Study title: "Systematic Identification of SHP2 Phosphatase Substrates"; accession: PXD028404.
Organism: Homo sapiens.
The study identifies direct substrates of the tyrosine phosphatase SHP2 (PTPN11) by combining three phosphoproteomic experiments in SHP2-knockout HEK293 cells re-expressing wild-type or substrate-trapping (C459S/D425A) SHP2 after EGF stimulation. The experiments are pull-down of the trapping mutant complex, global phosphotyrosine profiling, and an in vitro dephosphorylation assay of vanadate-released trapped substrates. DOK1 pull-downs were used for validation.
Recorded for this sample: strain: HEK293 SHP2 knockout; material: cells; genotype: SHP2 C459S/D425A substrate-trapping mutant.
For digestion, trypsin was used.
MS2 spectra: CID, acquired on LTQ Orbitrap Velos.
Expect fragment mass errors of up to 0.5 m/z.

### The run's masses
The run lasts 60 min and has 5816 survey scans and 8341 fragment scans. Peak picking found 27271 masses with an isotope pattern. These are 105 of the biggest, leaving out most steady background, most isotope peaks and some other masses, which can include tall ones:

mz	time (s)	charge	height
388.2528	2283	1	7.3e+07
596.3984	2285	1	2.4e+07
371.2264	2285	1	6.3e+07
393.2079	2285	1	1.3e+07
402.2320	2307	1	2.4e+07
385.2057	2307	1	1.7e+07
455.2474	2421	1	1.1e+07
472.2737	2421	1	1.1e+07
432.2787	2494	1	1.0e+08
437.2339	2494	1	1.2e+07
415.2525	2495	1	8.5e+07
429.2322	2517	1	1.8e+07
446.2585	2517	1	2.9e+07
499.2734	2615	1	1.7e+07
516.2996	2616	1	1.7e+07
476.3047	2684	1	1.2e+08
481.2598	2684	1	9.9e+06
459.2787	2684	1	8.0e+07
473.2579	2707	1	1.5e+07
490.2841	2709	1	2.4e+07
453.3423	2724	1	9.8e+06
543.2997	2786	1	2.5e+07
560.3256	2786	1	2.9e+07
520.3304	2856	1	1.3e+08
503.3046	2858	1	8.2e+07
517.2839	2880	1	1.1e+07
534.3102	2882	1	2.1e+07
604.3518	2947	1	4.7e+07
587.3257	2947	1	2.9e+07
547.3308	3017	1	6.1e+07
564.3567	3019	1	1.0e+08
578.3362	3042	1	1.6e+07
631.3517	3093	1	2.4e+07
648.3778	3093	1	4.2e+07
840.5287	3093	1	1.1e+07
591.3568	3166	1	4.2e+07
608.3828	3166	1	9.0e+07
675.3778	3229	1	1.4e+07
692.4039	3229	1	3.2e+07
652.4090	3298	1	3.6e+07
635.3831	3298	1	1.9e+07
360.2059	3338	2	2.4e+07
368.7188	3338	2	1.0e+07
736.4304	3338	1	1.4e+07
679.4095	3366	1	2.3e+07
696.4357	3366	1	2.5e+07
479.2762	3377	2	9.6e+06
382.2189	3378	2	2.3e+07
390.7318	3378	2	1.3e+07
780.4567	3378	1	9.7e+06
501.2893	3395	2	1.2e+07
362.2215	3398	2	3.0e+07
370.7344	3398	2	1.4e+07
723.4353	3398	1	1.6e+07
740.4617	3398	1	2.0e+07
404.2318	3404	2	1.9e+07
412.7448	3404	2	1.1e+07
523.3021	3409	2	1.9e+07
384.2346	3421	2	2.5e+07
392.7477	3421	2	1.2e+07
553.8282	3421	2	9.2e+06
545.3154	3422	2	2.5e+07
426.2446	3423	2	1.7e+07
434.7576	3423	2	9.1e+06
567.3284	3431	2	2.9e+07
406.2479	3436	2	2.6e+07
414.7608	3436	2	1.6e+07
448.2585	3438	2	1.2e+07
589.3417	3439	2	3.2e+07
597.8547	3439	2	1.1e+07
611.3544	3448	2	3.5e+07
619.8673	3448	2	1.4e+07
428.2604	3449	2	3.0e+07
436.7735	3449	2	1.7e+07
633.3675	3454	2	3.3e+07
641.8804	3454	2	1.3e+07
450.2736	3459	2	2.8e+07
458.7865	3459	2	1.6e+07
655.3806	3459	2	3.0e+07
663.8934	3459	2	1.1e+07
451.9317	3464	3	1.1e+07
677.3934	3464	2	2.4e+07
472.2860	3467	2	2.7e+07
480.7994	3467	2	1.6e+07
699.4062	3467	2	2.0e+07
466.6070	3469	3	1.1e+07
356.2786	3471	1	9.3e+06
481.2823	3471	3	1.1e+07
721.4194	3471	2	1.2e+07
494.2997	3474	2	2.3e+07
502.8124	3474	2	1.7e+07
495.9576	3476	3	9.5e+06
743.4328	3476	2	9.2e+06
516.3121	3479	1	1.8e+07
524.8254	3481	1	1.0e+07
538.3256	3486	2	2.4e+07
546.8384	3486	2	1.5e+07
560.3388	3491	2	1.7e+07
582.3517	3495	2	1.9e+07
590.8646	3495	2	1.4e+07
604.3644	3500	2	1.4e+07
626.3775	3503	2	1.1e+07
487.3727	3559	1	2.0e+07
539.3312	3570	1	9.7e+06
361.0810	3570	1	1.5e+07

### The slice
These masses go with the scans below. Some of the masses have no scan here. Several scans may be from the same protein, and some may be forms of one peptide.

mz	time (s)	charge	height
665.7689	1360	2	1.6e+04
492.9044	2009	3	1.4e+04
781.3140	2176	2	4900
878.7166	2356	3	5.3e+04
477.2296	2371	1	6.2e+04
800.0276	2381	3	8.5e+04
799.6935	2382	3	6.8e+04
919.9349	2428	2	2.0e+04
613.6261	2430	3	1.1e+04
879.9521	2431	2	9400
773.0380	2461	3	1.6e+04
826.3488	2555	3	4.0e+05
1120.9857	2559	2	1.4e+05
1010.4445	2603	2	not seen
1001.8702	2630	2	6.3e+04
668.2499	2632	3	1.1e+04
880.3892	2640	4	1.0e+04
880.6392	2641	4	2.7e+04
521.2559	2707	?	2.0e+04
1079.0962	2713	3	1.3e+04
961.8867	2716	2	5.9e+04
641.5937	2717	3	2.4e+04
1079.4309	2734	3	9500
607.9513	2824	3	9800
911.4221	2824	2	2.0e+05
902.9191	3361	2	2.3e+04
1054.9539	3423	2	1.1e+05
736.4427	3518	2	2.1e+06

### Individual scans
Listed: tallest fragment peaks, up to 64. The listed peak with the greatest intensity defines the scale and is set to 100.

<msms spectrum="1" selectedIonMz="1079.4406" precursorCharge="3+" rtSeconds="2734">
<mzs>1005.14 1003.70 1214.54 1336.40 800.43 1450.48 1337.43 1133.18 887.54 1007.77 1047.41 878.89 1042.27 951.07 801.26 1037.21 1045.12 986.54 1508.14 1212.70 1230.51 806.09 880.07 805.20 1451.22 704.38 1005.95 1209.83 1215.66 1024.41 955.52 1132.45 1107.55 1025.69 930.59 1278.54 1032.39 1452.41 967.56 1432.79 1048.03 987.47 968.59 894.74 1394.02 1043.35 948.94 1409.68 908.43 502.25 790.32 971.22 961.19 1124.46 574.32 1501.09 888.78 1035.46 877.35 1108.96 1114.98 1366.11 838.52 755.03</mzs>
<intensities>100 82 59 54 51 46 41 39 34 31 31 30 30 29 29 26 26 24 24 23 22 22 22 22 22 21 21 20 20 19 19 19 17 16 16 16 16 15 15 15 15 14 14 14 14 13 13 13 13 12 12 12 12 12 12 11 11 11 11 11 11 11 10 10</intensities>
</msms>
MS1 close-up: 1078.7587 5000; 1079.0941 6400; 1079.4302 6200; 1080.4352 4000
Proposed sequence: GYNDDY(ph)YEESYFTTRTYGEPESAGPSR isolated at M+2 0.55 or GY(ph)NDDYYEESYFTTRTYGEPESAGPSR isolated at M+2 0.25 or GYNDDYY(ph)EESYFTTRTYGEPESAGPSR isolated at M+2 0.05
The peaks do not settle the modification site.
Source protein: Emerin (EMD, P50402)
Annotation (top candidate): 574.32 (y6) | 790.32 (b6-H2O) | 800.43 (y8) | 801.26 (y8+i) | 805.20 (y15²⁺) | 878.89 (y16²⁺) | 971.22 (b7) | 986.54 (y10) | 987.47 (y10+i) | 1003.70 (y18²⁺) | 1132.45 (y20²⁺ or y11-NH3) | 1214.54 (y21²⁺) | 1450.48 (y24²⁺)

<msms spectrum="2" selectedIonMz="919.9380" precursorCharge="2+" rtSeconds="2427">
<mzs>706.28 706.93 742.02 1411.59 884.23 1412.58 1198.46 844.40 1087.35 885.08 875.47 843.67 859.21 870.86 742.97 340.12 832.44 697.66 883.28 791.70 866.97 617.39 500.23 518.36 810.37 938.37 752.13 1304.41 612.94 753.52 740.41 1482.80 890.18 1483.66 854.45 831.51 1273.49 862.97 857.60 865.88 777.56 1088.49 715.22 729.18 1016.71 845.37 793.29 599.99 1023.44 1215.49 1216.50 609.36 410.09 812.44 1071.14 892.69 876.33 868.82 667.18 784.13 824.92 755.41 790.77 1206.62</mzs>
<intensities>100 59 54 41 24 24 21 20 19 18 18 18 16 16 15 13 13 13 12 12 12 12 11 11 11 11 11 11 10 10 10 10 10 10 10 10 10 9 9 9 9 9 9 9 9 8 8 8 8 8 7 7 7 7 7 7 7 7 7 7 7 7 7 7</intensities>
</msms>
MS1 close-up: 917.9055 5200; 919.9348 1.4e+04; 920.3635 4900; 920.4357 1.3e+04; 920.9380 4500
Proposed sequence: QEVAPVQY(ph)NIVEQNK 0.99
Source protein: Roundabout homolog 1 (ROBO1, Q9Y6N7)
Annotation: 340.12 (b3-NH3) | 410.09 (b4-H2O) | 500.23 (y4-H2O) | 518.36 (y4) | 617.39 (y5) | 706.28 (y11²⁺) | 742.02 (y12²⁺) | 791.70 (y13²⁺) | 844.40 (y7) | 845.37 (y7+i) | 1087.35 (y8) | 1088.49 (y8+i) | 1198.46 (y9-NH3) | 1215.49 (y9) | 1216.50 (y9+i) | 1304.41 (b11-NH3) | 1411.59 (y11) | 1412.58 (y11+i) | 1482.80 (y12) | 1483.66 (y12+i)

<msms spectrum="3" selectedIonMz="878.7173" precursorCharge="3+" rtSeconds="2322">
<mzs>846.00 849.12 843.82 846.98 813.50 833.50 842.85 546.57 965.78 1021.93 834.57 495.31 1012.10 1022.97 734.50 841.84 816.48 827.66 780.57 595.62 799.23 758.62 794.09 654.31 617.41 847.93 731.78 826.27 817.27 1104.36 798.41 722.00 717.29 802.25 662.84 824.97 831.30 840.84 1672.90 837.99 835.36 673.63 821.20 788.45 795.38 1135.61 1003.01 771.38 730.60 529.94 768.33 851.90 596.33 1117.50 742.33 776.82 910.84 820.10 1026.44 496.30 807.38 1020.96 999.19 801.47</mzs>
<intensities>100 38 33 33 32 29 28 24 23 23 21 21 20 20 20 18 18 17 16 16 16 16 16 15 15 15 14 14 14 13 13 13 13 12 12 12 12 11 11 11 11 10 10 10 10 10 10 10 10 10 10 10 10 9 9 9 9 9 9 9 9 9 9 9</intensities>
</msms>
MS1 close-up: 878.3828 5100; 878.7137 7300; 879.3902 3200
Proposed sequence: no confident match

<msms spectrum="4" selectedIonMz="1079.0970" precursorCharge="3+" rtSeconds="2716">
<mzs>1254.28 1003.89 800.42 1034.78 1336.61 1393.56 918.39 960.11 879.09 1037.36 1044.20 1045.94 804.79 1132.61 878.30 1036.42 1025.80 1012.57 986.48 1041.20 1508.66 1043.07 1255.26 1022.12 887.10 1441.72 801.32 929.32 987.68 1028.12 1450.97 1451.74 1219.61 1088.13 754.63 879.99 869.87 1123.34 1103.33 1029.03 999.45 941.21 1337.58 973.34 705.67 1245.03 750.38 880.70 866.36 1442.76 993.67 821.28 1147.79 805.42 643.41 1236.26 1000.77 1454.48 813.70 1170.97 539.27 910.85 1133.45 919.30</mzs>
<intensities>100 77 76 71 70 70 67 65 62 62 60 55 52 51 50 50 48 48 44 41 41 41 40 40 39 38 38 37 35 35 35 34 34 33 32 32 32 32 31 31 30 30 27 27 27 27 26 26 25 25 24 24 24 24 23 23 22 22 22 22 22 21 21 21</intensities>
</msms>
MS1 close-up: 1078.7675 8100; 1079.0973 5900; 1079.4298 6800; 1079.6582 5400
Proposed sequence: GYNDDYY(ph)EESYFTTRTYGEPESAGPSR isolated at M+1 0.75 or GYN(deam)DDYY(ph)EESYFTTRTYGEPESAGPSR 0.15 or GYNDDY(ph)YEESYFTTRTYGEPESAGPSR isolated at M+1 0.10
Source protein: Emerin (EMD, P50402)
Annotation (top candidate): 754.63 (y14²⁺) | 800.42 (y8) | 801.32 (y8+i) | 804.79 (y15²⁺) | 878.30 (y16²⁺) | 929.32 (y9) | 960.11 (y17²⁺) | 986.48 (y10) | 1003.89 (y18²⁺) | 1132.61 (y20²⁺) | 1245.03 (y21-H2O²⁺) | 1254.28 (y21²⁺) | 1393.56 (y23²⁺) | 1450.97 (y24²⁺)

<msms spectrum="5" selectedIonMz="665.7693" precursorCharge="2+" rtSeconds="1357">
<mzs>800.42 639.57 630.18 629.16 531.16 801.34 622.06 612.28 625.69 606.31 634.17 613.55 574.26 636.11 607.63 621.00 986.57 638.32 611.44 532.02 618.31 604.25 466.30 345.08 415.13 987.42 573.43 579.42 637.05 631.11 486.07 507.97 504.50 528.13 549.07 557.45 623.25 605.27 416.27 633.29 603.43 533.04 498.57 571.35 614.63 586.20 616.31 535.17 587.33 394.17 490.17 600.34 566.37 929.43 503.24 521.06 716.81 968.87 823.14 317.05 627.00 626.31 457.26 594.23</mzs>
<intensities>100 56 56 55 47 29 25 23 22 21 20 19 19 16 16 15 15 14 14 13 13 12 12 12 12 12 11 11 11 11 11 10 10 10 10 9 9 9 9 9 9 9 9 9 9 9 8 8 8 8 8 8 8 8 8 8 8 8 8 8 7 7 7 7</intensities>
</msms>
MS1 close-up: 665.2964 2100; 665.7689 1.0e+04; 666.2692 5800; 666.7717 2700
Proposed sequence: TY(ph)GEPESAGPSR 0.85
Source protein: Emerin (EMD, P50402)
Annotation: 317.05 (a2) | 345.08 (b2) | 416.27 (y4) | 503.24 (a4) | 531.16 (b4) | 532.02 (b4+i) | 574.26 (y6) | 800.42 (y8) | 801.34 (y8+i) | 929.43 (y9) | 986.57 (y10)

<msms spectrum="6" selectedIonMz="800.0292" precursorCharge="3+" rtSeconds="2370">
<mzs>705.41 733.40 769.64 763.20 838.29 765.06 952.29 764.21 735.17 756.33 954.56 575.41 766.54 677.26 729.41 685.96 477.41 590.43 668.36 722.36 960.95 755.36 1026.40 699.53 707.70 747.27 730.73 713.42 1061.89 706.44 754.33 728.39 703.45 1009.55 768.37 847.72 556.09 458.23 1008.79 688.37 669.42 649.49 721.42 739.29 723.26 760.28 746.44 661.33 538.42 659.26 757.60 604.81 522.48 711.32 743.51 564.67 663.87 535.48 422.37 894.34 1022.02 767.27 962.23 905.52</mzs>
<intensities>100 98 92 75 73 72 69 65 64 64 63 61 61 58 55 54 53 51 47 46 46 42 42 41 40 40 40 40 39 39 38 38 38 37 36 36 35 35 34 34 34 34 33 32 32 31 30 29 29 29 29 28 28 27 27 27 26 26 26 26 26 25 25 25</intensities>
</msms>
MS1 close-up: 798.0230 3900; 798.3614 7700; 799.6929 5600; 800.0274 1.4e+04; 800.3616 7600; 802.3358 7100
Proposed sequence: RLSPPSSSAASSY(ph)SFSDLNSTR isolated at M+1 0.45 or RLSPPSSSAAS(ph)SYSFSDLNSTR isolated at M+1 0.15 or RLSPPSSSAASS(ph)YSFSDLNSTR isolated at M+1 0.10 or RLS(ph)PPSSSAASSYSFSDLNSTR isolated at M+1 0.05
The peaks do not settle the modification site.
Source protein: Emerin (EMD, P50402), if the peptide is right
Annotation (top candidate): 477.41 (y4) | 564.67 (b12²⁺) | 590.43 (y5) | 705.41 (y6) | 706.44 (y6+i) | 722.36 (y12²⁺) | 954.56 (b10) | 960.95 (b18²⁺) | 1026.40 (y9)

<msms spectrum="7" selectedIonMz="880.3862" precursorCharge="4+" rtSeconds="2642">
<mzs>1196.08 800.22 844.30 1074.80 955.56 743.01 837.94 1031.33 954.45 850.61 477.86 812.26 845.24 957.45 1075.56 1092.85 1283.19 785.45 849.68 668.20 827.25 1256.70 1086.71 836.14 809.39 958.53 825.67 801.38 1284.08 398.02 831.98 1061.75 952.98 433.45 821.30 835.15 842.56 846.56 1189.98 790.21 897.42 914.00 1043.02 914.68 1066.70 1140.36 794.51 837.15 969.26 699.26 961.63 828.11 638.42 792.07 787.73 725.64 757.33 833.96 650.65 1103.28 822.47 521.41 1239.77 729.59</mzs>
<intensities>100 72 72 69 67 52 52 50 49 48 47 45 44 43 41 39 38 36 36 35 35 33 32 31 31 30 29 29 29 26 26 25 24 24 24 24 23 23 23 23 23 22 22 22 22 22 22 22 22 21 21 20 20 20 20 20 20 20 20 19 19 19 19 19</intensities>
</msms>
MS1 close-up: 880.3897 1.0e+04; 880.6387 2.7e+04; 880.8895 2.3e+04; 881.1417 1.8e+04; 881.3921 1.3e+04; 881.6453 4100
Proposed sequence: RLSPPSSSAASSY(ph)SFSDLNSTRGDADM(ox)YDLPK 0.80 or RLSPPSSSAASS(ph)YSFSDLNSTRGDADM(ox)YDLPK 0.10
The peaks do not settle the modification site.
Source protein: Emerin (EMD, P50402)
Annotation (top candidate): 477.86 (b10²⁺) | 521.41 (b11²⁺) | 638.42 (b6) | 743.01 (y13²⁺) | 794.51 (b8-H2O or b15-H2O²⁺) | 812.26 (b8) | 897.42 (y7) | 914.00 (y16²⁺) | 954.45 (b10) | 957.45 (y17²⁺) | 1031.33 (y18²⁺) | 1061.75 (b20²⁺) | 1074.80 (y19²⁺) | 1092.85 (b30³⁺) | 1140.36 (y10) | 1189.98 (b22²⁺) | 1196.08 (y20²⁺) | 1239.77 (y21²⁺) | 1283.19 (y22²⁺)

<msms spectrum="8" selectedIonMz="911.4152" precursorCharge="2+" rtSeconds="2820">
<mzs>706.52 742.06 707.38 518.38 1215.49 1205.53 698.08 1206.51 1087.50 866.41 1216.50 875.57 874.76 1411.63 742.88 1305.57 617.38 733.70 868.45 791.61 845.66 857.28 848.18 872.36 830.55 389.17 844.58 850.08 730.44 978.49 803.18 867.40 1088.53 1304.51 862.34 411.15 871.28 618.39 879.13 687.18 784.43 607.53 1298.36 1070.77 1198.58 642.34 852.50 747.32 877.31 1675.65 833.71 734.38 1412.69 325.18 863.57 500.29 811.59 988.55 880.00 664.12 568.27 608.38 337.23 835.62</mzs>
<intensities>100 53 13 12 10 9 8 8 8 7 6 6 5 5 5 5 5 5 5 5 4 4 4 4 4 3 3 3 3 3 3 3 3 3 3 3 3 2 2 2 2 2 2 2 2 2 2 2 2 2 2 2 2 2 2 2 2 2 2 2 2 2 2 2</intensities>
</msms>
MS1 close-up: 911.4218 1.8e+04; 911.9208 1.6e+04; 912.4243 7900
Against scan 2, the neutral mass is about 17.05 Da lighter. The peaks in common include scan 2's y4, y5, y7, y8, y9, y11, y11²⁺ and y12²⁺.
Proposed sequence: (pyro)-QEVAPVQY(ph)NIVEQNK 0.90
Source protein: Roundabout homolog 1 (ROBO1, Q9Y6N7)
Annotation: 389.17 (y3) | 411.15 (b4) | 500.29 (y4-H2O) | 518.38 (y4) | 617.38 (y5) | 618.39 (y5+i) | 706.52 (y11²⁺) | 730.44 (y6) | 742.06 (y12²⁺) | 844.58 (y7) | 978.49 (b8) | 1087.50 (y8) | 1088.53 (y8+i) | 1198.58 (y9-NH3) | 1205.53 (b10) | 1206.51 (b10+i) | 1215.49 (y9) | 1216.50 (y9+i) | 1304.51 (b11) | 1411.63 (y11) | 1412.69 (y11+i) | 1675.65 (b14)

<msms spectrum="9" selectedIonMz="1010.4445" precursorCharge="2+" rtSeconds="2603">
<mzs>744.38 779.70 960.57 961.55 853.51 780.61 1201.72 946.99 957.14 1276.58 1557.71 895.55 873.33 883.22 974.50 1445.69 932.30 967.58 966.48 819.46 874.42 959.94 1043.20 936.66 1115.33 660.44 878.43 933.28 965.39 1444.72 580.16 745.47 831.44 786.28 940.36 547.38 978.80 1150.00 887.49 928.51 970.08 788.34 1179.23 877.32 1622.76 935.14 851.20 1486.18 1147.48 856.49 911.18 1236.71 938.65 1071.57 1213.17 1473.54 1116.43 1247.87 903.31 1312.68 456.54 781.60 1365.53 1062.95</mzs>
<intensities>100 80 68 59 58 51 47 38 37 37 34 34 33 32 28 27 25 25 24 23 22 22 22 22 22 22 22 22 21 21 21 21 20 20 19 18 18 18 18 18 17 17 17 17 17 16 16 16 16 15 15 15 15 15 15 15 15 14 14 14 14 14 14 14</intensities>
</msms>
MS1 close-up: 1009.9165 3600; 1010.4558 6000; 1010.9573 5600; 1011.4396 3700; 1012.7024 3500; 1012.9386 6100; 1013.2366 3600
Proposed sequence: SEM(ox)VLY(ph)IQSEPVSQDAK 0.98
Source protein: Supervillin (SVIL, O95425)
Annotation: 744.38 (y7) | 745.47 (y7+i) | 779.70 (y13²⁺) | 819.46 (b6) | 856.49 (y8-NH3) | 873.33 (y8) | 874.42 (y8+i) | 932.30 (b7) | 960.57 (y9) | 1071.57 (y10-NH3) | 1147.48 (b9) | 1201.72 (y11) | 1276.58 (b10) | 1444.72 (y12) | 1557.71 (y13)

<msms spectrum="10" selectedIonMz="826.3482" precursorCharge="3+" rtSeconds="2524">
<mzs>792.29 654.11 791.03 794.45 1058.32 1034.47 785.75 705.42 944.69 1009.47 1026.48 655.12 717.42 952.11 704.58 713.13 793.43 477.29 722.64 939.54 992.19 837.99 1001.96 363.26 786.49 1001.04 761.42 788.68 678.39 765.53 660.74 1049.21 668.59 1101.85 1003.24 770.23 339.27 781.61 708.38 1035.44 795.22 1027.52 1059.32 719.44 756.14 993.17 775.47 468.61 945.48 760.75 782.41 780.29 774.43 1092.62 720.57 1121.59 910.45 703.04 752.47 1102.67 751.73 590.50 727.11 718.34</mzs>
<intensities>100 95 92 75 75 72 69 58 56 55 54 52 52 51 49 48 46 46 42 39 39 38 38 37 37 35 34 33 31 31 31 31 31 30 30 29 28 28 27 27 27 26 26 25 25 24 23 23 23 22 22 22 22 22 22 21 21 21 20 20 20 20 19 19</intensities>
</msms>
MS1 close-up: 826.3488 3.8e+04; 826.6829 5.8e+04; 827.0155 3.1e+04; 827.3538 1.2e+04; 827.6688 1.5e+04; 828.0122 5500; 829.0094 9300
Proposed sequence: RLS(ph)PPSSSAASSY(ph)SFSDLNSTR 0.50 or RLS(ph)PPSSSAASS(ph)YSFSDLNSTR 0.15 or RLS(ph)PPSSSAAS(ph)SYSFSDLNSTR 0.10 or RLSPPS(ph)SSAASSY(ph)SFSDLNSTR 0.05
The peaks do not settle the modification site.
Source protein: Emerin (EMD, P50402)
Annotation (top candidate): 339.27 (b3-H3PO4) | 363.26 (y3) | 477.29 (y4) | 590.50 (y5) | 705.42 (y6) | 722.64 (y12²⁺) | 770.23 (b14²⁺) | 774.43 (y7-H2O) | 792.29 (y7) | 837.99 (b16-H3PO4²⁺) | 939.54 (y8) | 944.69 (b17²⁺) | 952.11 (b18-H3PO4²⁺) | 1001.04 (b18²⁺) | 1026.48 (y9) | 1027.52 (y9+i) | 1034.47 (b10) | 1035.44 (b10+i) | 1058.32 (b19²⁺) | 1092.62 (b20-H2O²⁺) | 1101.85 (b20²⁺) | 1121.59 (b11)

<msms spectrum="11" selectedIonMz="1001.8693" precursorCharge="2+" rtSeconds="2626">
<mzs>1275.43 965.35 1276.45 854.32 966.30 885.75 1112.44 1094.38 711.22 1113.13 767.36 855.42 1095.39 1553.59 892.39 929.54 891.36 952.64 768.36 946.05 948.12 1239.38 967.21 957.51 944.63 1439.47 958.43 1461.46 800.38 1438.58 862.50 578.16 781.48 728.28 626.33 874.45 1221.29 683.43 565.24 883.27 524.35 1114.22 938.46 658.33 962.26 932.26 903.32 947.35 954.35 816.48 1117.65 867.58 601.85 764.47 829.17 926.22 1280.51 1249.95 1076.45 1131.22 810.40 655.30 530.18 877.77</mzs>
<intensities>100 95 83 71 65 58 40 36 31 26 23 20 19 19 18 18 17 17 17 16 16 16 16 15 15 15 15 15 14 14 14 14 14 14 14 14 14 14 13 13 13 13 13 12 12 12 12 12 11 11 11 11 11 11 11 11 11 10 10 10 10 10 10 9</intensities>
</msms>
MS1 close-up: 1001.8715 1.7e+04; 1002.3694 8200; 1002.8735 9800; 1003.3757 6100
Proposed sequence: GYNDDYYEESY(ph)FTTR 0.98
Source protein: Emerin (EMD, P50402)
Annotation: 524.35 (y4) | 565.24 (b5) | 711.22 (b6-NH3) | 728.28 (b6) | 767.36 (y5) | 854.32 (y6) | 855.42 (y6+i) | 891.36 (b7) | 1112.44 (y8) | 1275.43 (y9) | 1276.45 (y9+i) | 1438.58 (y10) | 1439.47 (y10+i) | 1461.46 (b11-H2O) | 1553.59 (y11)

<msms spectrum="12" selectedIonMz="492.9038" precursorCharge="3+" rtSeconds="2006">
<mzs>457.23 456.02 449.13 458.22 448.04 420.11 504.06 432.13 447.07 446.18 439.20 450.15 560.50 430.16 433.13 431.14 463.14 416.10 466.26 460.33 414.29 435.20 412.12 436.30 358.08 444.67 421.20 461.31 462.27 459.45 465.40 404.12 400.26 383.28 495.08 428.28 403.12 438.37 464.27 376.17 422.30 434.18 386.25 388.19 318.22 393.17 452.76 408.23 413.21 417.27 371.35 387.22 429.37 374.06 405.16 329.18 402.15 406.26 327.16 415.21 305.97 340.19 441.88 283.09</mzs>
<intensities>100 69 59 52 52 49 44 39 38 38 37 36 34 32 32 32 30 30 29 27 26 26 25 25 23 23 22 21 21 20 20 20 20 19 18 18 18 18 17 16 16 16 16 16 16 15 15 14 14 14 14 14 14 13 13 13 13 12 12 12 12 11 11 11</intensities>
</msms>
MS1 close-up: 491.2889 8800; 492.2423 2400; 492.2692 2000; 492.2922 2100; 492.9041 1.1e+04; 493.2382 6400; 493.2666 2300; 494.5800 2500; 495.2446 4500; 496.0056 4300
Proposed sequence: Y(ph)NIPHGPVVGSTR 0.85
Source protein: Emerin (EMD, P50402)
Annotation: 420.11 (y4) | 430.16 (b7²⁺) | 504.06 (y10²⁺) | 560.50 (y11²⁺)

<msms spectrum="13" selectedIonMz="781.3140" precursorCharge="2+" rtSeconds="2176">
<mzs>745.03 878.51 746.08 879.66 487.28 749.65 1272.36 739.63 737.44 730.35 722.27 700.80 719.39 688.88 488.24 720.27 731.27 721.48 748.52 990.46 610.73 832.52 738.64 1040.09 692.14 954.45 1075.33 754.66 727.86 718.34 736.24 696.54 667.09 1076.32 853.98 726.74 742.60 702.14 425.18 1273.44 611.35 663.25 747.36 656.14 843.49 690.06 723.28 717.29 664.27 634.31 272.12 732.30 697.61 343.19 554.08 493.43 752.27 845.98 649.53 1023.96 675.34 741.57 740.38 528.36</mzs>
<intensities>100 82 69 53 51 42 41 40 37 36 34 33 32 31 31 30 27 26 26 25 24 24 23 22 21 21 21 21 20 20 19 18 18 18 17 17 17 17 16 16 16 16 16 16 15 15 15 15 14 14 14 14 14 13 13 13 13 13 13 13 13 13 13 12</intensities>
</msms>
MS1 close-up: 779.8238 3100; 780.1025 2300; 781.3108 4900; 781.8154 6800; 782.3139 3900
Proposed sequence: (pyro)-QTETEM(ox)LY(ph)GSAPR 0.99
Source protein: Protein regulator of cytokinesis 1 (PRC1, O43663)
Annotation: 272.12 (y2) | 343.19 (y3) | 425.18 (b4-H2O) | 487.28 (y5) | 675.34 (y11²⁺) | 719.39 (b6) | 730.35 (y6) | 832.52 (b7) | 843.49 (y7) | 990.46 (y8) | 1075.33 (b8) | 1076.32 (b8+i)

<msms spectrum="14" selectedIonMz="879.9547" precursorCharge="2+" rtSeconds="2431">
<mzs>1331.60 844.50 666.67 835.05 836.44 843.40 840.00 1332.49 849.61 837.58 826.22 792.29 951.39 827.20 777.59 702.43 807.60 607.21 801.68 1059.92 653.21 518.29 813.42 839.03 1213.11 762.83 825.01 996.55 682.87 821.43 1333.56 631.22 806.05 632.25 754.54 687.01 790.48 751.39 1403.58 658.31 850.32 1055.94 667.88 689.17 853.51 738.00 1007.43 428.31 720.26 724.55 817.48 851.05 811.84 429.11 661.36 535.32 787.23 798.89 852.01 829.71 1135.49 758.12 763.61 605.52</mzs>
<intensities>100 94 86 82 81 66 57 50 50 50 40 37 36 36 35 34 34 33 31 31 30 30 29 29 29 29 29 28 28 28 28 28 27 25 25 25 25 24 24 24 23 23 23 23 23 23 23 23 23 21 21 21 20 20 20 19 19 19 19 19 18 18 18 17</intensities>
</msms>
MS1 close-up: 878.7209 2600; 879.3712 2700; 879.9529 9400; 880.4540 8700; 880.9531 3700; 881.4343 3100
Relative to scan 2, the neutral mass is about 79.97 Da lighter. Shared peaks include that scan's y4 and y7. Shifted by that mass, divided by the ion's charge: scan 2's y8 to 1007.43, y9 to 1135.49, y11 to 1331.60, y11²⁺ to 666.67, y13²⁺ to 751.39.
Proposed sequence: QEVAPVQYNIVEQNK 0.90
Source protein: Roundabout homolog 1 (ROBO1, Q9Y6N7)
Annotation: 428.31 (b4) | 518.29 (y4) | 666.67 (y11²⁺) | 751.39 (y13²⁺) | 844.50 (y7) | 1007.43 (y8) | 1135.49 (y9) | 1331.60 (y11) | 1332.49 (y11+i)

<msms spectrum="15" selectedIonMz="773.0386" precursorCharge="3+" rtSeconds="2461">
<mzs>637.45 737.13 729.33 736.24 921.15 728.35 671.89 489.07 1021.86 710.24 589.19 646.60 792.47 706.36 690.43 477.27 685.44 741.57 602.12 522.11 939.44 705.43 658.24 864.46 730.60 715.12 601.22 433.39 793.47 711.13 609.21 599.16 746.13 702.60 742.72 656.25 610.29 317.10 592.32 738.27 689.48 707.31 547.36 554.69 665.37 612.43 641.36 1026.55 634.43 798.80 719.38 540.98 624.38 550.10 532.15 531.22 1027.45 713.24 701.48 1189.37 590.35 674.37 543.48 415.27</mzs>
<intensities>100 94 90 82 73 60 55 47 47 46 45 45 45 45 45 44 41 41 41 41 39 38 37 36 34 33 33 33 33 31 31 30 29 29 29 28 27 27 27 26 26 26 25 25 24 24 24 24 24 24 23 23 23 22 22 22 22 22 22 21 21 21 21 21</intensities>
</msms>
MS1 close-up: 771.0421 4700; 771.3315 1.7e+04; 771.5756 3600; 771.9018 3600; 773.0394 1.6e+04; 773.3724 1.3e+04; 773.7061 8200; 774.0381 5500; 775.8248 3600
Proposed sequence: RLSPPSSSAASSYSFSDLNSTR 0.90
Source protein: Emerin (EMD, P50402)
Annotation: 477.27 (y4) | 646.60 (b13²⁺) | 705.43 (y6) | 792.47 (y7) | 864.46 (b17²⁺) | 921.15 (b18²⁺) | 939.44 (y8) | 1021.86 (b20²⁺) | 1026.55 (y9) | 1189.37 (y10)

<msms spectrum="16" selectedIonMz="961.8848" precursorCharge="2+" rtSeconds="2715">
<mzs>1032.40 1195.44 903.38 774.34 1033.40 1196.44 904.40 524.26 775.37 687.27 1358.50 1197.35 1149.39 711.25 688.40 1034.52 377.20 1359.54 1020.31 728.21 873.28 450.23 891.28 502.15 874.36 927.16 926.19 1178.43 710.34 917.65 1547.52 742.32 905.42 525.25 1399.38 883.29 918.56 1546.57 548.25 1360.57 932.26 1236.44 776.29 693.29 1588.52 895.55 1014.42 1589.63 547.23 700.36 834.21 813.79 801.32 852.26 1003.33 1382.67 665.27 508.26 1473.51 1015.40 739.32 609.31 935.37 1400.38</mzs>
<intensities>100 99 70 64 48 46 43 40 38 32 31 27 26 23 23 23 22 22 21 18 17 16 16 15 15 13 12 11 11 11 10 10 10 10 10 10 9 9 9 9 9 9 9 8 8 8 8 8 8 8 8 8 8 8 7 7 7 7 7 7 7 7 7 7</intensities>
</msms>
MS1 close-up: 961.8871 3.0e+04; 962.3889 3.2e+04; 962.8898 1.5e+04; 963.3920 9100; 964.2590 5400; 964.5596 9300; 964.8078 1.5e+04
Relative to scan 11, this peptide measures about 79.97 Da lighter. The peaks in common include that scan's b6, b7 and y4. Moved by the same mass: scan 11's y5 to 687.27, y6 to 774.34, y8 to 1032.40, y9 to 1195.44, y10 to 1358.50.
Proposed sequence: GYNDDYYEESYFTTR 0.99
Source protein: Emerin (EMD, P50402)
Annotation: 377.20 (y3) | 450.23 (b4) | 524.26 (y4) | 525.25 (y4+i) | 547.23 (b5-H2O) | 548.25 (b5-NH3) | 687.27 (y5) | 710.34 (b6-H2O) | 711.25 (b6-NH3) | 728.21 (b6) | 774.34 (y6) | 775.37 (y6+i) | 852.26 (y13²⁺) | 873.28 (b7-H2O) | 891.28 (b7) | 903.38 (y7) | 904.40 (y7+i) | 1003.33 (b8-NH3) | 1014.42 (y8-H2O) | 1020.31 (b8) | 1032.40 (y8) | 1033.40 (y8+i) | 1149.39 (b9) | 1178.43 (y9-NH3) | 1195.44 (y9) | 1196.44 (y9+i) | 1236.44 (b10) | 1358.50 (y10) | 1359.54 (y10+i) | 1399.38 (b11) | 1400.38 (b11+i) | 1473.51 (y11) | 1546.57 (b12) | 1547.52 (b12+i) | 1588.52 (y12) | 1589.63 (y12+i)

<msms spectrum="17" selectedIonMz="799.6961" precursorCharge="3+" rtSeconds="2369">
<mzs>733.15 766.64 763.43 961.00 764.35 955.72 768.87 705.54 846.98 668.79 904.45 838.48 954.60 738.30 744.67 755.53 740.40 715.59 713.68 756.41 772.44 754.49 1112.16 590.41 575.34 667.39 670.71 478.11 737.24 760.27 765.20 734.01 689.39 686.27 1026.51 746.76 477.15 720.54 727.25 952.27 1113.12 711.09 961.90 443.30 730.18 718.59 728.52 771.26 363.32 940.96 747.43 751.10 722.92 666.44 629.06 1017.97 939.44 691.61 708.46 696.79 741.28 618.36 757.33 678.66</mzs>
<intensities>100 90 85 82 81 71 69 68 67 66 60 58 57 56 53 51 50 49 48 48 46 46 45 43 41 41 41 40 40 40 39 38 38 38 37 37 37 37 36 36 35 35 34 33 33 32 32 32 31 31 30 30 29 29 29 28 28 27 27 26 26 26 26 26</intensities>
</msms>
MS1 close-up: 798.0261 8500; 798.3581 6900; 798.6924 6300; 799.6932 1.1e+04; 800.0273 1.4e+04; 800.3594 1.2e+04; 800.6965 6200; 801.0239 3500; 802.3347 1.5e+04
Relative to scan 15, the neutral mass is about 79.97 Da heavier. The peaks in common include scan 15's y4, y6, y8 and y9. Shifted by that mass, divided by the ion's charge: that scan's b13²⁺ to 686.27, b17²⁺ to 904.45, b18²⁺ to 961.00.
Proposed sequence: RLSPPSSSAASSY(ph)SFSDLNSTR 0.80
Source protein: Emerin (EMD, P50402), if the peptide is right
Annotation: 363.32 (y3) | 477.15 (y4) | 590.41 (y5) | 678.66 (y11²⁺) | 686.27 (b13²⁺) | 705.54 (y6) | 708.46 (b7-NH3) | 730.18 (b14²⁺) | 846.98 (b16²⁺) | 904.45 (b17²⁺) | 939.44 (y8) | 954.60 (b10) | 961.00 (b18²⁺) | 1017.97 (b19²⁺) | 1026.51 (y9) | 1112.16 (b21²⁺)

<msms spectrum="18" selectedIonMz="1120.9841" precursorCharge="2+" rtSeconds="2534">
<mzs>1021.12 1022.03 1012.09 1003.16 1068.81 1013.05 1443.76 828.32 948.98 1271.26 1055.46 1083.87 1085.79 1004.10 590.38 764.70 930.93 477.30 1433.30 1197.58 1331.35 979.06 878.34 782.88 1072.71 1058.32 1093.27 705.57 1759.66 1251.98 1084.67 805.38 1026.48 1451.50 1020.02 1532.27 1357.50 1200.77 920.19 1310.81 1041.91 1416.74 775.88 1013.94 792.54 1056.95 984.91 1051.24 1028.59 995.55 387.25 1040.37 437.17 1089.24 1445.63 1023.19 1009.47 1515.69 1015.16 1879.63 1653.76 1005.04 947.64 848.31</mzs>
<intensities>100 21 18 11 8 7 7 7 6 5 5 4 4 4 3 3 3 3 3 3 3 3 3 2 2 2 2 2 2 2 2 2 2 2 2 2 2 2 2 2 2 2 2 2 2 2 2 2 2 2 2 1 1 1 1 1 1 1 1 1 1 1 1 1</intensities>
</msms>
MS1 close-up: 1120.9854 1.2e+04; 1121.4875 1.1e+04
Proposed sequence: LSPPSSSAAS(ph)SYSFSDLNSTR 0.45 or LSPPSSSAASS(ph)YSFSDLNSTR 0.20 or LSPPSSS(ph)AASSYSFSDLNSTR 0.10 or LSPPSS(ph)SAASSYSFSDLNSTR 0.10
The peaks do not settle the modification site.
Source protein: Emerin (EMD, P50402)
Annotation (top candidate): 477.30 (y4) | 590.38 (y5) | 705.57 (y6) | 1012.09 (y19-H2O²⁺) | 1021.12 (y19²⁺) | 1055.46 (y20-H2O²⁺) | 1197.58 (b12-H2O) | 1416.74 (y13-H3PO4) | 1443.76 (y12) | 1759.66 (y16)

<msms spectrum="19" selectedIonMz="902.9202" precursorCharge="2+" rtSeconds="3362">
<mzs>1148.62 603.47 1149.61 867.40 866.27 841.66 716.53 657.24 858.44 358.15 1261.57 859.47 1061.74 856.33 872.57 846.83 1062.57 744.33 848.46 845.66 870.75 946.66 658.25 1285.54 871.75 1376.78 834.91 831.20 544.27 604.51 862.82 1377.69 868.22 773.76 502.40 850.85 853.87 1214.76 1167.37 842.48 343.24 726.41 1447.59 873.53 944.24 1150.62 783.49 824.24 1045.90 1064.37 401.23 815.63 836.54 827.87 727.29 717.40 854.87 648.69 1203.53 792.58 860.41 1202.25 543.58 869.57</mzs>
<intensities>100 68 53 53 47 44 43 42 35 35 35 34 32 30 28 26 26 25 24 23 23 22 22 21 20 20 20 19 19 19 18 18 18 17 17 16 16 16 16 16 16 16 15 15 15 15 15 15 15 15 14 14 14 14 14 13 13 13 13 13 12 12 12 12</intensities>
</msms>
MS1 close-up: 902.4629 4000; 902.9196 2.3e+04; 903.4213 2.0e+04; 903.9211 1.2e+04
Proposed sequence: NY(ph)ADLSDTELTTLLR 0.99
Source protein: Emerin (EMD, P50402)
Annotation: 358.15 (b2) | 401.23 (a3 or y3) | 502.40 (y4) | 544.27 (b4) | 603.47 (y5) | 604.51 (y5+i) | 657.24 (b5) | 658.25 (b5+i) | 716.53 (y6) | 717.40 (y6+i) | 726.41 (b6-H2O) | 744.33 (b6) | 845.66 (y7) | 946.66 (y8) | 1061.74 (y9) | 1062.57 (y9+i) | 1148.62 (y10) | 1149.61 (y10+i) | 1261.57 (y11) | 1285.54 (b11-H2O) | 1376.78 (y12) | 1377.69 (y12+i) | 1447.59 (y13)

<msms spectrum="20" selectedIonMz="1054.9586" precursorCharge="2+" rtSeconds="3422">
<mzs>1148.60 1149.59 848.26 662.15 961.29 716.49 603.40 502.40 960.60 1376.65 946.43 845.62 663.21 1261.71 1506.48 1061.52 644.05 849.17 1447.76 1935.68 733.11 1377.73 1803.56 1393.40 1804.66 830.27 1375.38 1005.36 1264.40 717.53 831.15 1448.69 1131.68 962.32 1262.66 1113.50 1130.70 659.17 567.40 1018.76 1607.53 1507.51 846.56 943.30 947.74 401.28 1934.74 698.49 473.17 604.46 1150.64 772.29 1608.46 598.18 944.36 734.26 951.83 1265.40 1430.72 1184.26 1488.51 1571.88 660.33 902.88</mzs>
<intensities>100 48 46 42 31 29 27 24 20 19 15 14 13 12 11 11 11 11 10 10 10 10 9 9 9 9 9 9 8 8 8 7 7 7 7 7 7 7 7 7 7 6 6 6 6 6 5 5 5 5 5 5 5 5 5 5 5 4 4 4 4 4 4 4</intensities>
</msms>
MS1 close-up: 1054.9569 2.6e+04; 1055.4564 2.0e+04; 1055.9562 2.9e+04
Relative to scan 19, this peptide measures about 304.08 Da heavier. The peaks in common include scan 19's y6, y7, y8, y9, y10, y11, y12 and y13. Moved by the same mass: scan 19's b2 to 662.15 (b4 here), b4 to 848.26 (b6 here), b5 to 961.29 (b7 here).
Proposed sequence: (ac)-M(ox)DNY(ph)ADLSDTELTTLLR 0.99
Source protein: Emerin (EMD, P50402)
Annotation: 401.28 (y3) | 502.40 (y4) | 603.40 (y5) | 604.46 (y5+i) | 644.05 (b4-H2O) | 662.15 (b4) | 663.21 (b4+i) | 698.49 (y6-H2O) | 716.49 (y6) | 717.53 (y6+i) | 733.11 (b5) | 734.26 (b5+i) | 830.27 (b6-H2O) | 845.62 (y7) | 846.56 (y7+i) | 848.26 (b6) | 849.17 (b6+i) | 902.88 (y15²⁺) | 943.30 (b7-H2O) | 946.43 (y8) | 960.60 (y16²⁺) | 961.29 (b7) | 962.32 (b7+i) | 1061.52 (y9) | 1130.70 (y10-H2O) | 1131.68 (y10-NH3) | 1148.60 (y10) | 1149.59 (y10+i) | 1261.71 (y11) | 1262.66 (y11+i) | 1264.40 (b10) | 1265.40 (b10+i) | 1375.38 (b11-H2O) | 1376.65 (y12) | 1377.73 (y12+i) | 1393.40 (b11) | 1430.72 (y13-NH3) | 1447.76 (y13) | 1448.69 (y13+i) | 1488.51 (b12-H2O) | 1506.48 (b12) | 1507.51 (b12+i) | 1607.53 (b13) | 1608.46 (b13+i) | 1803.56 (b15-H2O) | 1934.74 (b16)

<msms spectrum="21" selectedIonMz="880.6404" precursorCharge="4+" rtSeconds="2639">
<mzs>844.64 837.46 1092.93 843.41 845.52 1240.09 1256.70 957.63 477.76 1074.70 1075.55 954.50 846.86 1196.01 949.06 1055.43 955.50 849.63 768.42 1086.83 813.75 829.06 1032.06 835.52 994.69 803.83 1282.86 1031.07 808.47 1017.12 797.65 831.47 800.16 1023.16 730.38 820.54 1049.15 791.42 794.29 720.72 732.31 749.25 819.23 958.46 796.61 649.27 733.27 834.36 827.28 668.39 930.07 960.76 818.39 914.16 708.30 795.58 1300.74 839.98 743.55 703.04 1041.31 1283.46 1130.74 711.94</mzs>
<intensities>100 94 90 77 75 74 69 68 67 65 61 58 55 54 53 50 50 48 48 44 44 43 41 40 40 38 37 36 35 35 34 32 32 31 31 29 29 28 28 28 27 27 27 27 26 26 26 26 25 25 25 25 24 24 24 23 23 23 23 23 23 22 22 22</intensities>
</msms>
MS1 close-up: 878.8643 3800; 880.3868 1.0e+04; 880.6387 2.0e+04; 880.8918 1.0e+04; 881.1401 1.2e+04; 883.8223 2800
Proposed sequence: RLSPPSSSAASSY(ph)SFSDLNSTRGDADM(ox)YDLPK isolated at M+1 0.75
Source protein: Emerin (EMD, P50402), if the peptide is right
Annotation: 477.76 (b10²⁺) | 708.30 (b7-NH3) | 846.86 (b16²⁺) | 914.16 (y16²⁺) | 954.50 (b10) | 957.63 (y17²⁺) | 1031.07 (y18²⁺) | 1074.70 (y19²⁺) | 1196.01 (y20²⁺) | 1282.86 (y22²⁺)

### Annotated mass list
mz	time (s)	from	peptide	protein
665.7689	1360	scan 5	TY(ph)GEPESAGPSR	EMD
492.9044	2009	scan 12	Y(ph)NIPHGPVVGSTR	EMD
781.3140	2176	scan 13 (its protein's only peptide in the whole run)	(pyro)-QTETEM(ox)LY(ph)GSAPR	PRC1 (rests on one peptide)
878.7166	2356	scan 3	not assigned	-
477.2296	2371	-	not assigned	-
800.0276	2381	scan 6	RLSPPSSSAASSY(ph)SFSDLNSTR isolated at M+1 (only a guess)	EMD, if the peptide is right
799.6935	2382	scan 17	RLSPPSSSAASSY(ph)SFSDLNSTR (uncertain)	EMD, if the peptide is right
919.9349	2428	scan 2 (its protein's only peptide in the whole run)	QEVAPVQY(ph)NIVEQNK	ROBO1 (rests on one peptide)
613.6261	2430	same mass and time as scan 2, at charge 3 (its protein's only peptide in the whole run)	QEVAPVQY(ph)NIVEQNK	ROBO1 (rests on one peptide)
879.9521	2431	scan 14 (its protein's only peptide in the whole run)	QEVAPVQYNIVEQNK	ROBO1 (rests on one peptide)
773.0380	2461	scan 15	RLSPPSSSAASSYSFSDLNSTR	EMD
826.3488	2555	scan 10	RLS(ph)PPSSSAASSY(ph)SFSDLNSTR (site uncertain)	EMD
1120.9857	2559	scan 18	LSPPSSSAAS(ph)SYSFSDLNSTR (site uncertain)	EMD
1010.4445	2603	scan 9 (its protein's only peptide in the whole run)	SEM(ox)VLY(ph)IQSEPVSQDAK	SVIL (rests on one peptide)
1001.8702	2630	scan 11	GYNDDYYEESY(ph)FTTR	EMD
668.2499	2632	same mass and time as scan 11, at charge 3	GYNDDYYEESY(ph)FTTR	EMD
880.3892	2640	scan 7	RLSPPSSSAASSY(ph)SFSDLNSTRGDADM(ox)YDLPK (site uncertain)	EMD
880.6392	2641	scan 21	RLSPPSSSAASSY(ph)SFSDLNSTRGDADM(ox)YDLPK isolated at M+1 (uncertain)	EMD, if the peptide is right
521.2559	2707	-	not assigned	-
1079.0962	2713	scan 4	GYNDDYY(ph)EESYFTTRTYGEPESAGPSR isolated at M+1 (modification uncertain)	EMD
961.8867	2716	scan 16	GYNDDYYEESYFTTR	EMD
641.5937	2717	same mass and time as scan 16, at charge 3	GYNDDYYEESYFTTR	EMD
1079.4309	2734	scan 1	GYNDDY(ph)YEESYFTTRTYGEPESAGPSR isolated at M+2 (site uncertain)	EMD
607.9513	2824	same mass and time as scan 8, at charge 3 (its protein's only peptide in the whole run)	(pyro)-QEVAPVQY(ph)NIVEQNK	ROBO1 (rests on one peptide)
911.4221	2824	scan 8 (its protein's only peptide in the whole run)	(pyro)-QEVAPVQY(ph)NIVEQNK	ROBO1 (rests on one peptide)
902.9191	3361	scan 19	NY(ph)ADLSDTELTTLLR	EMD
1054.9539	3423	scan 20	(ac)-M(ox)DNY(ph)ADLSDTELTTLLR	EMD
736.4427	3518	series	probably an ethoxylated polymer, one of a series with steps of C2H4O	-

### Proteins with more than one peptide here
- Scans 1, 4, 5, 7, 10, 11, 12, 15, 16, 18, 19 and 20: 9 peptides of Emerin (EMD, P50402). These scans cover residues 1-17, 19-31, 47-78 and 89-115 of its 254 residues. Scans 6, 17 and 21 may belong here too.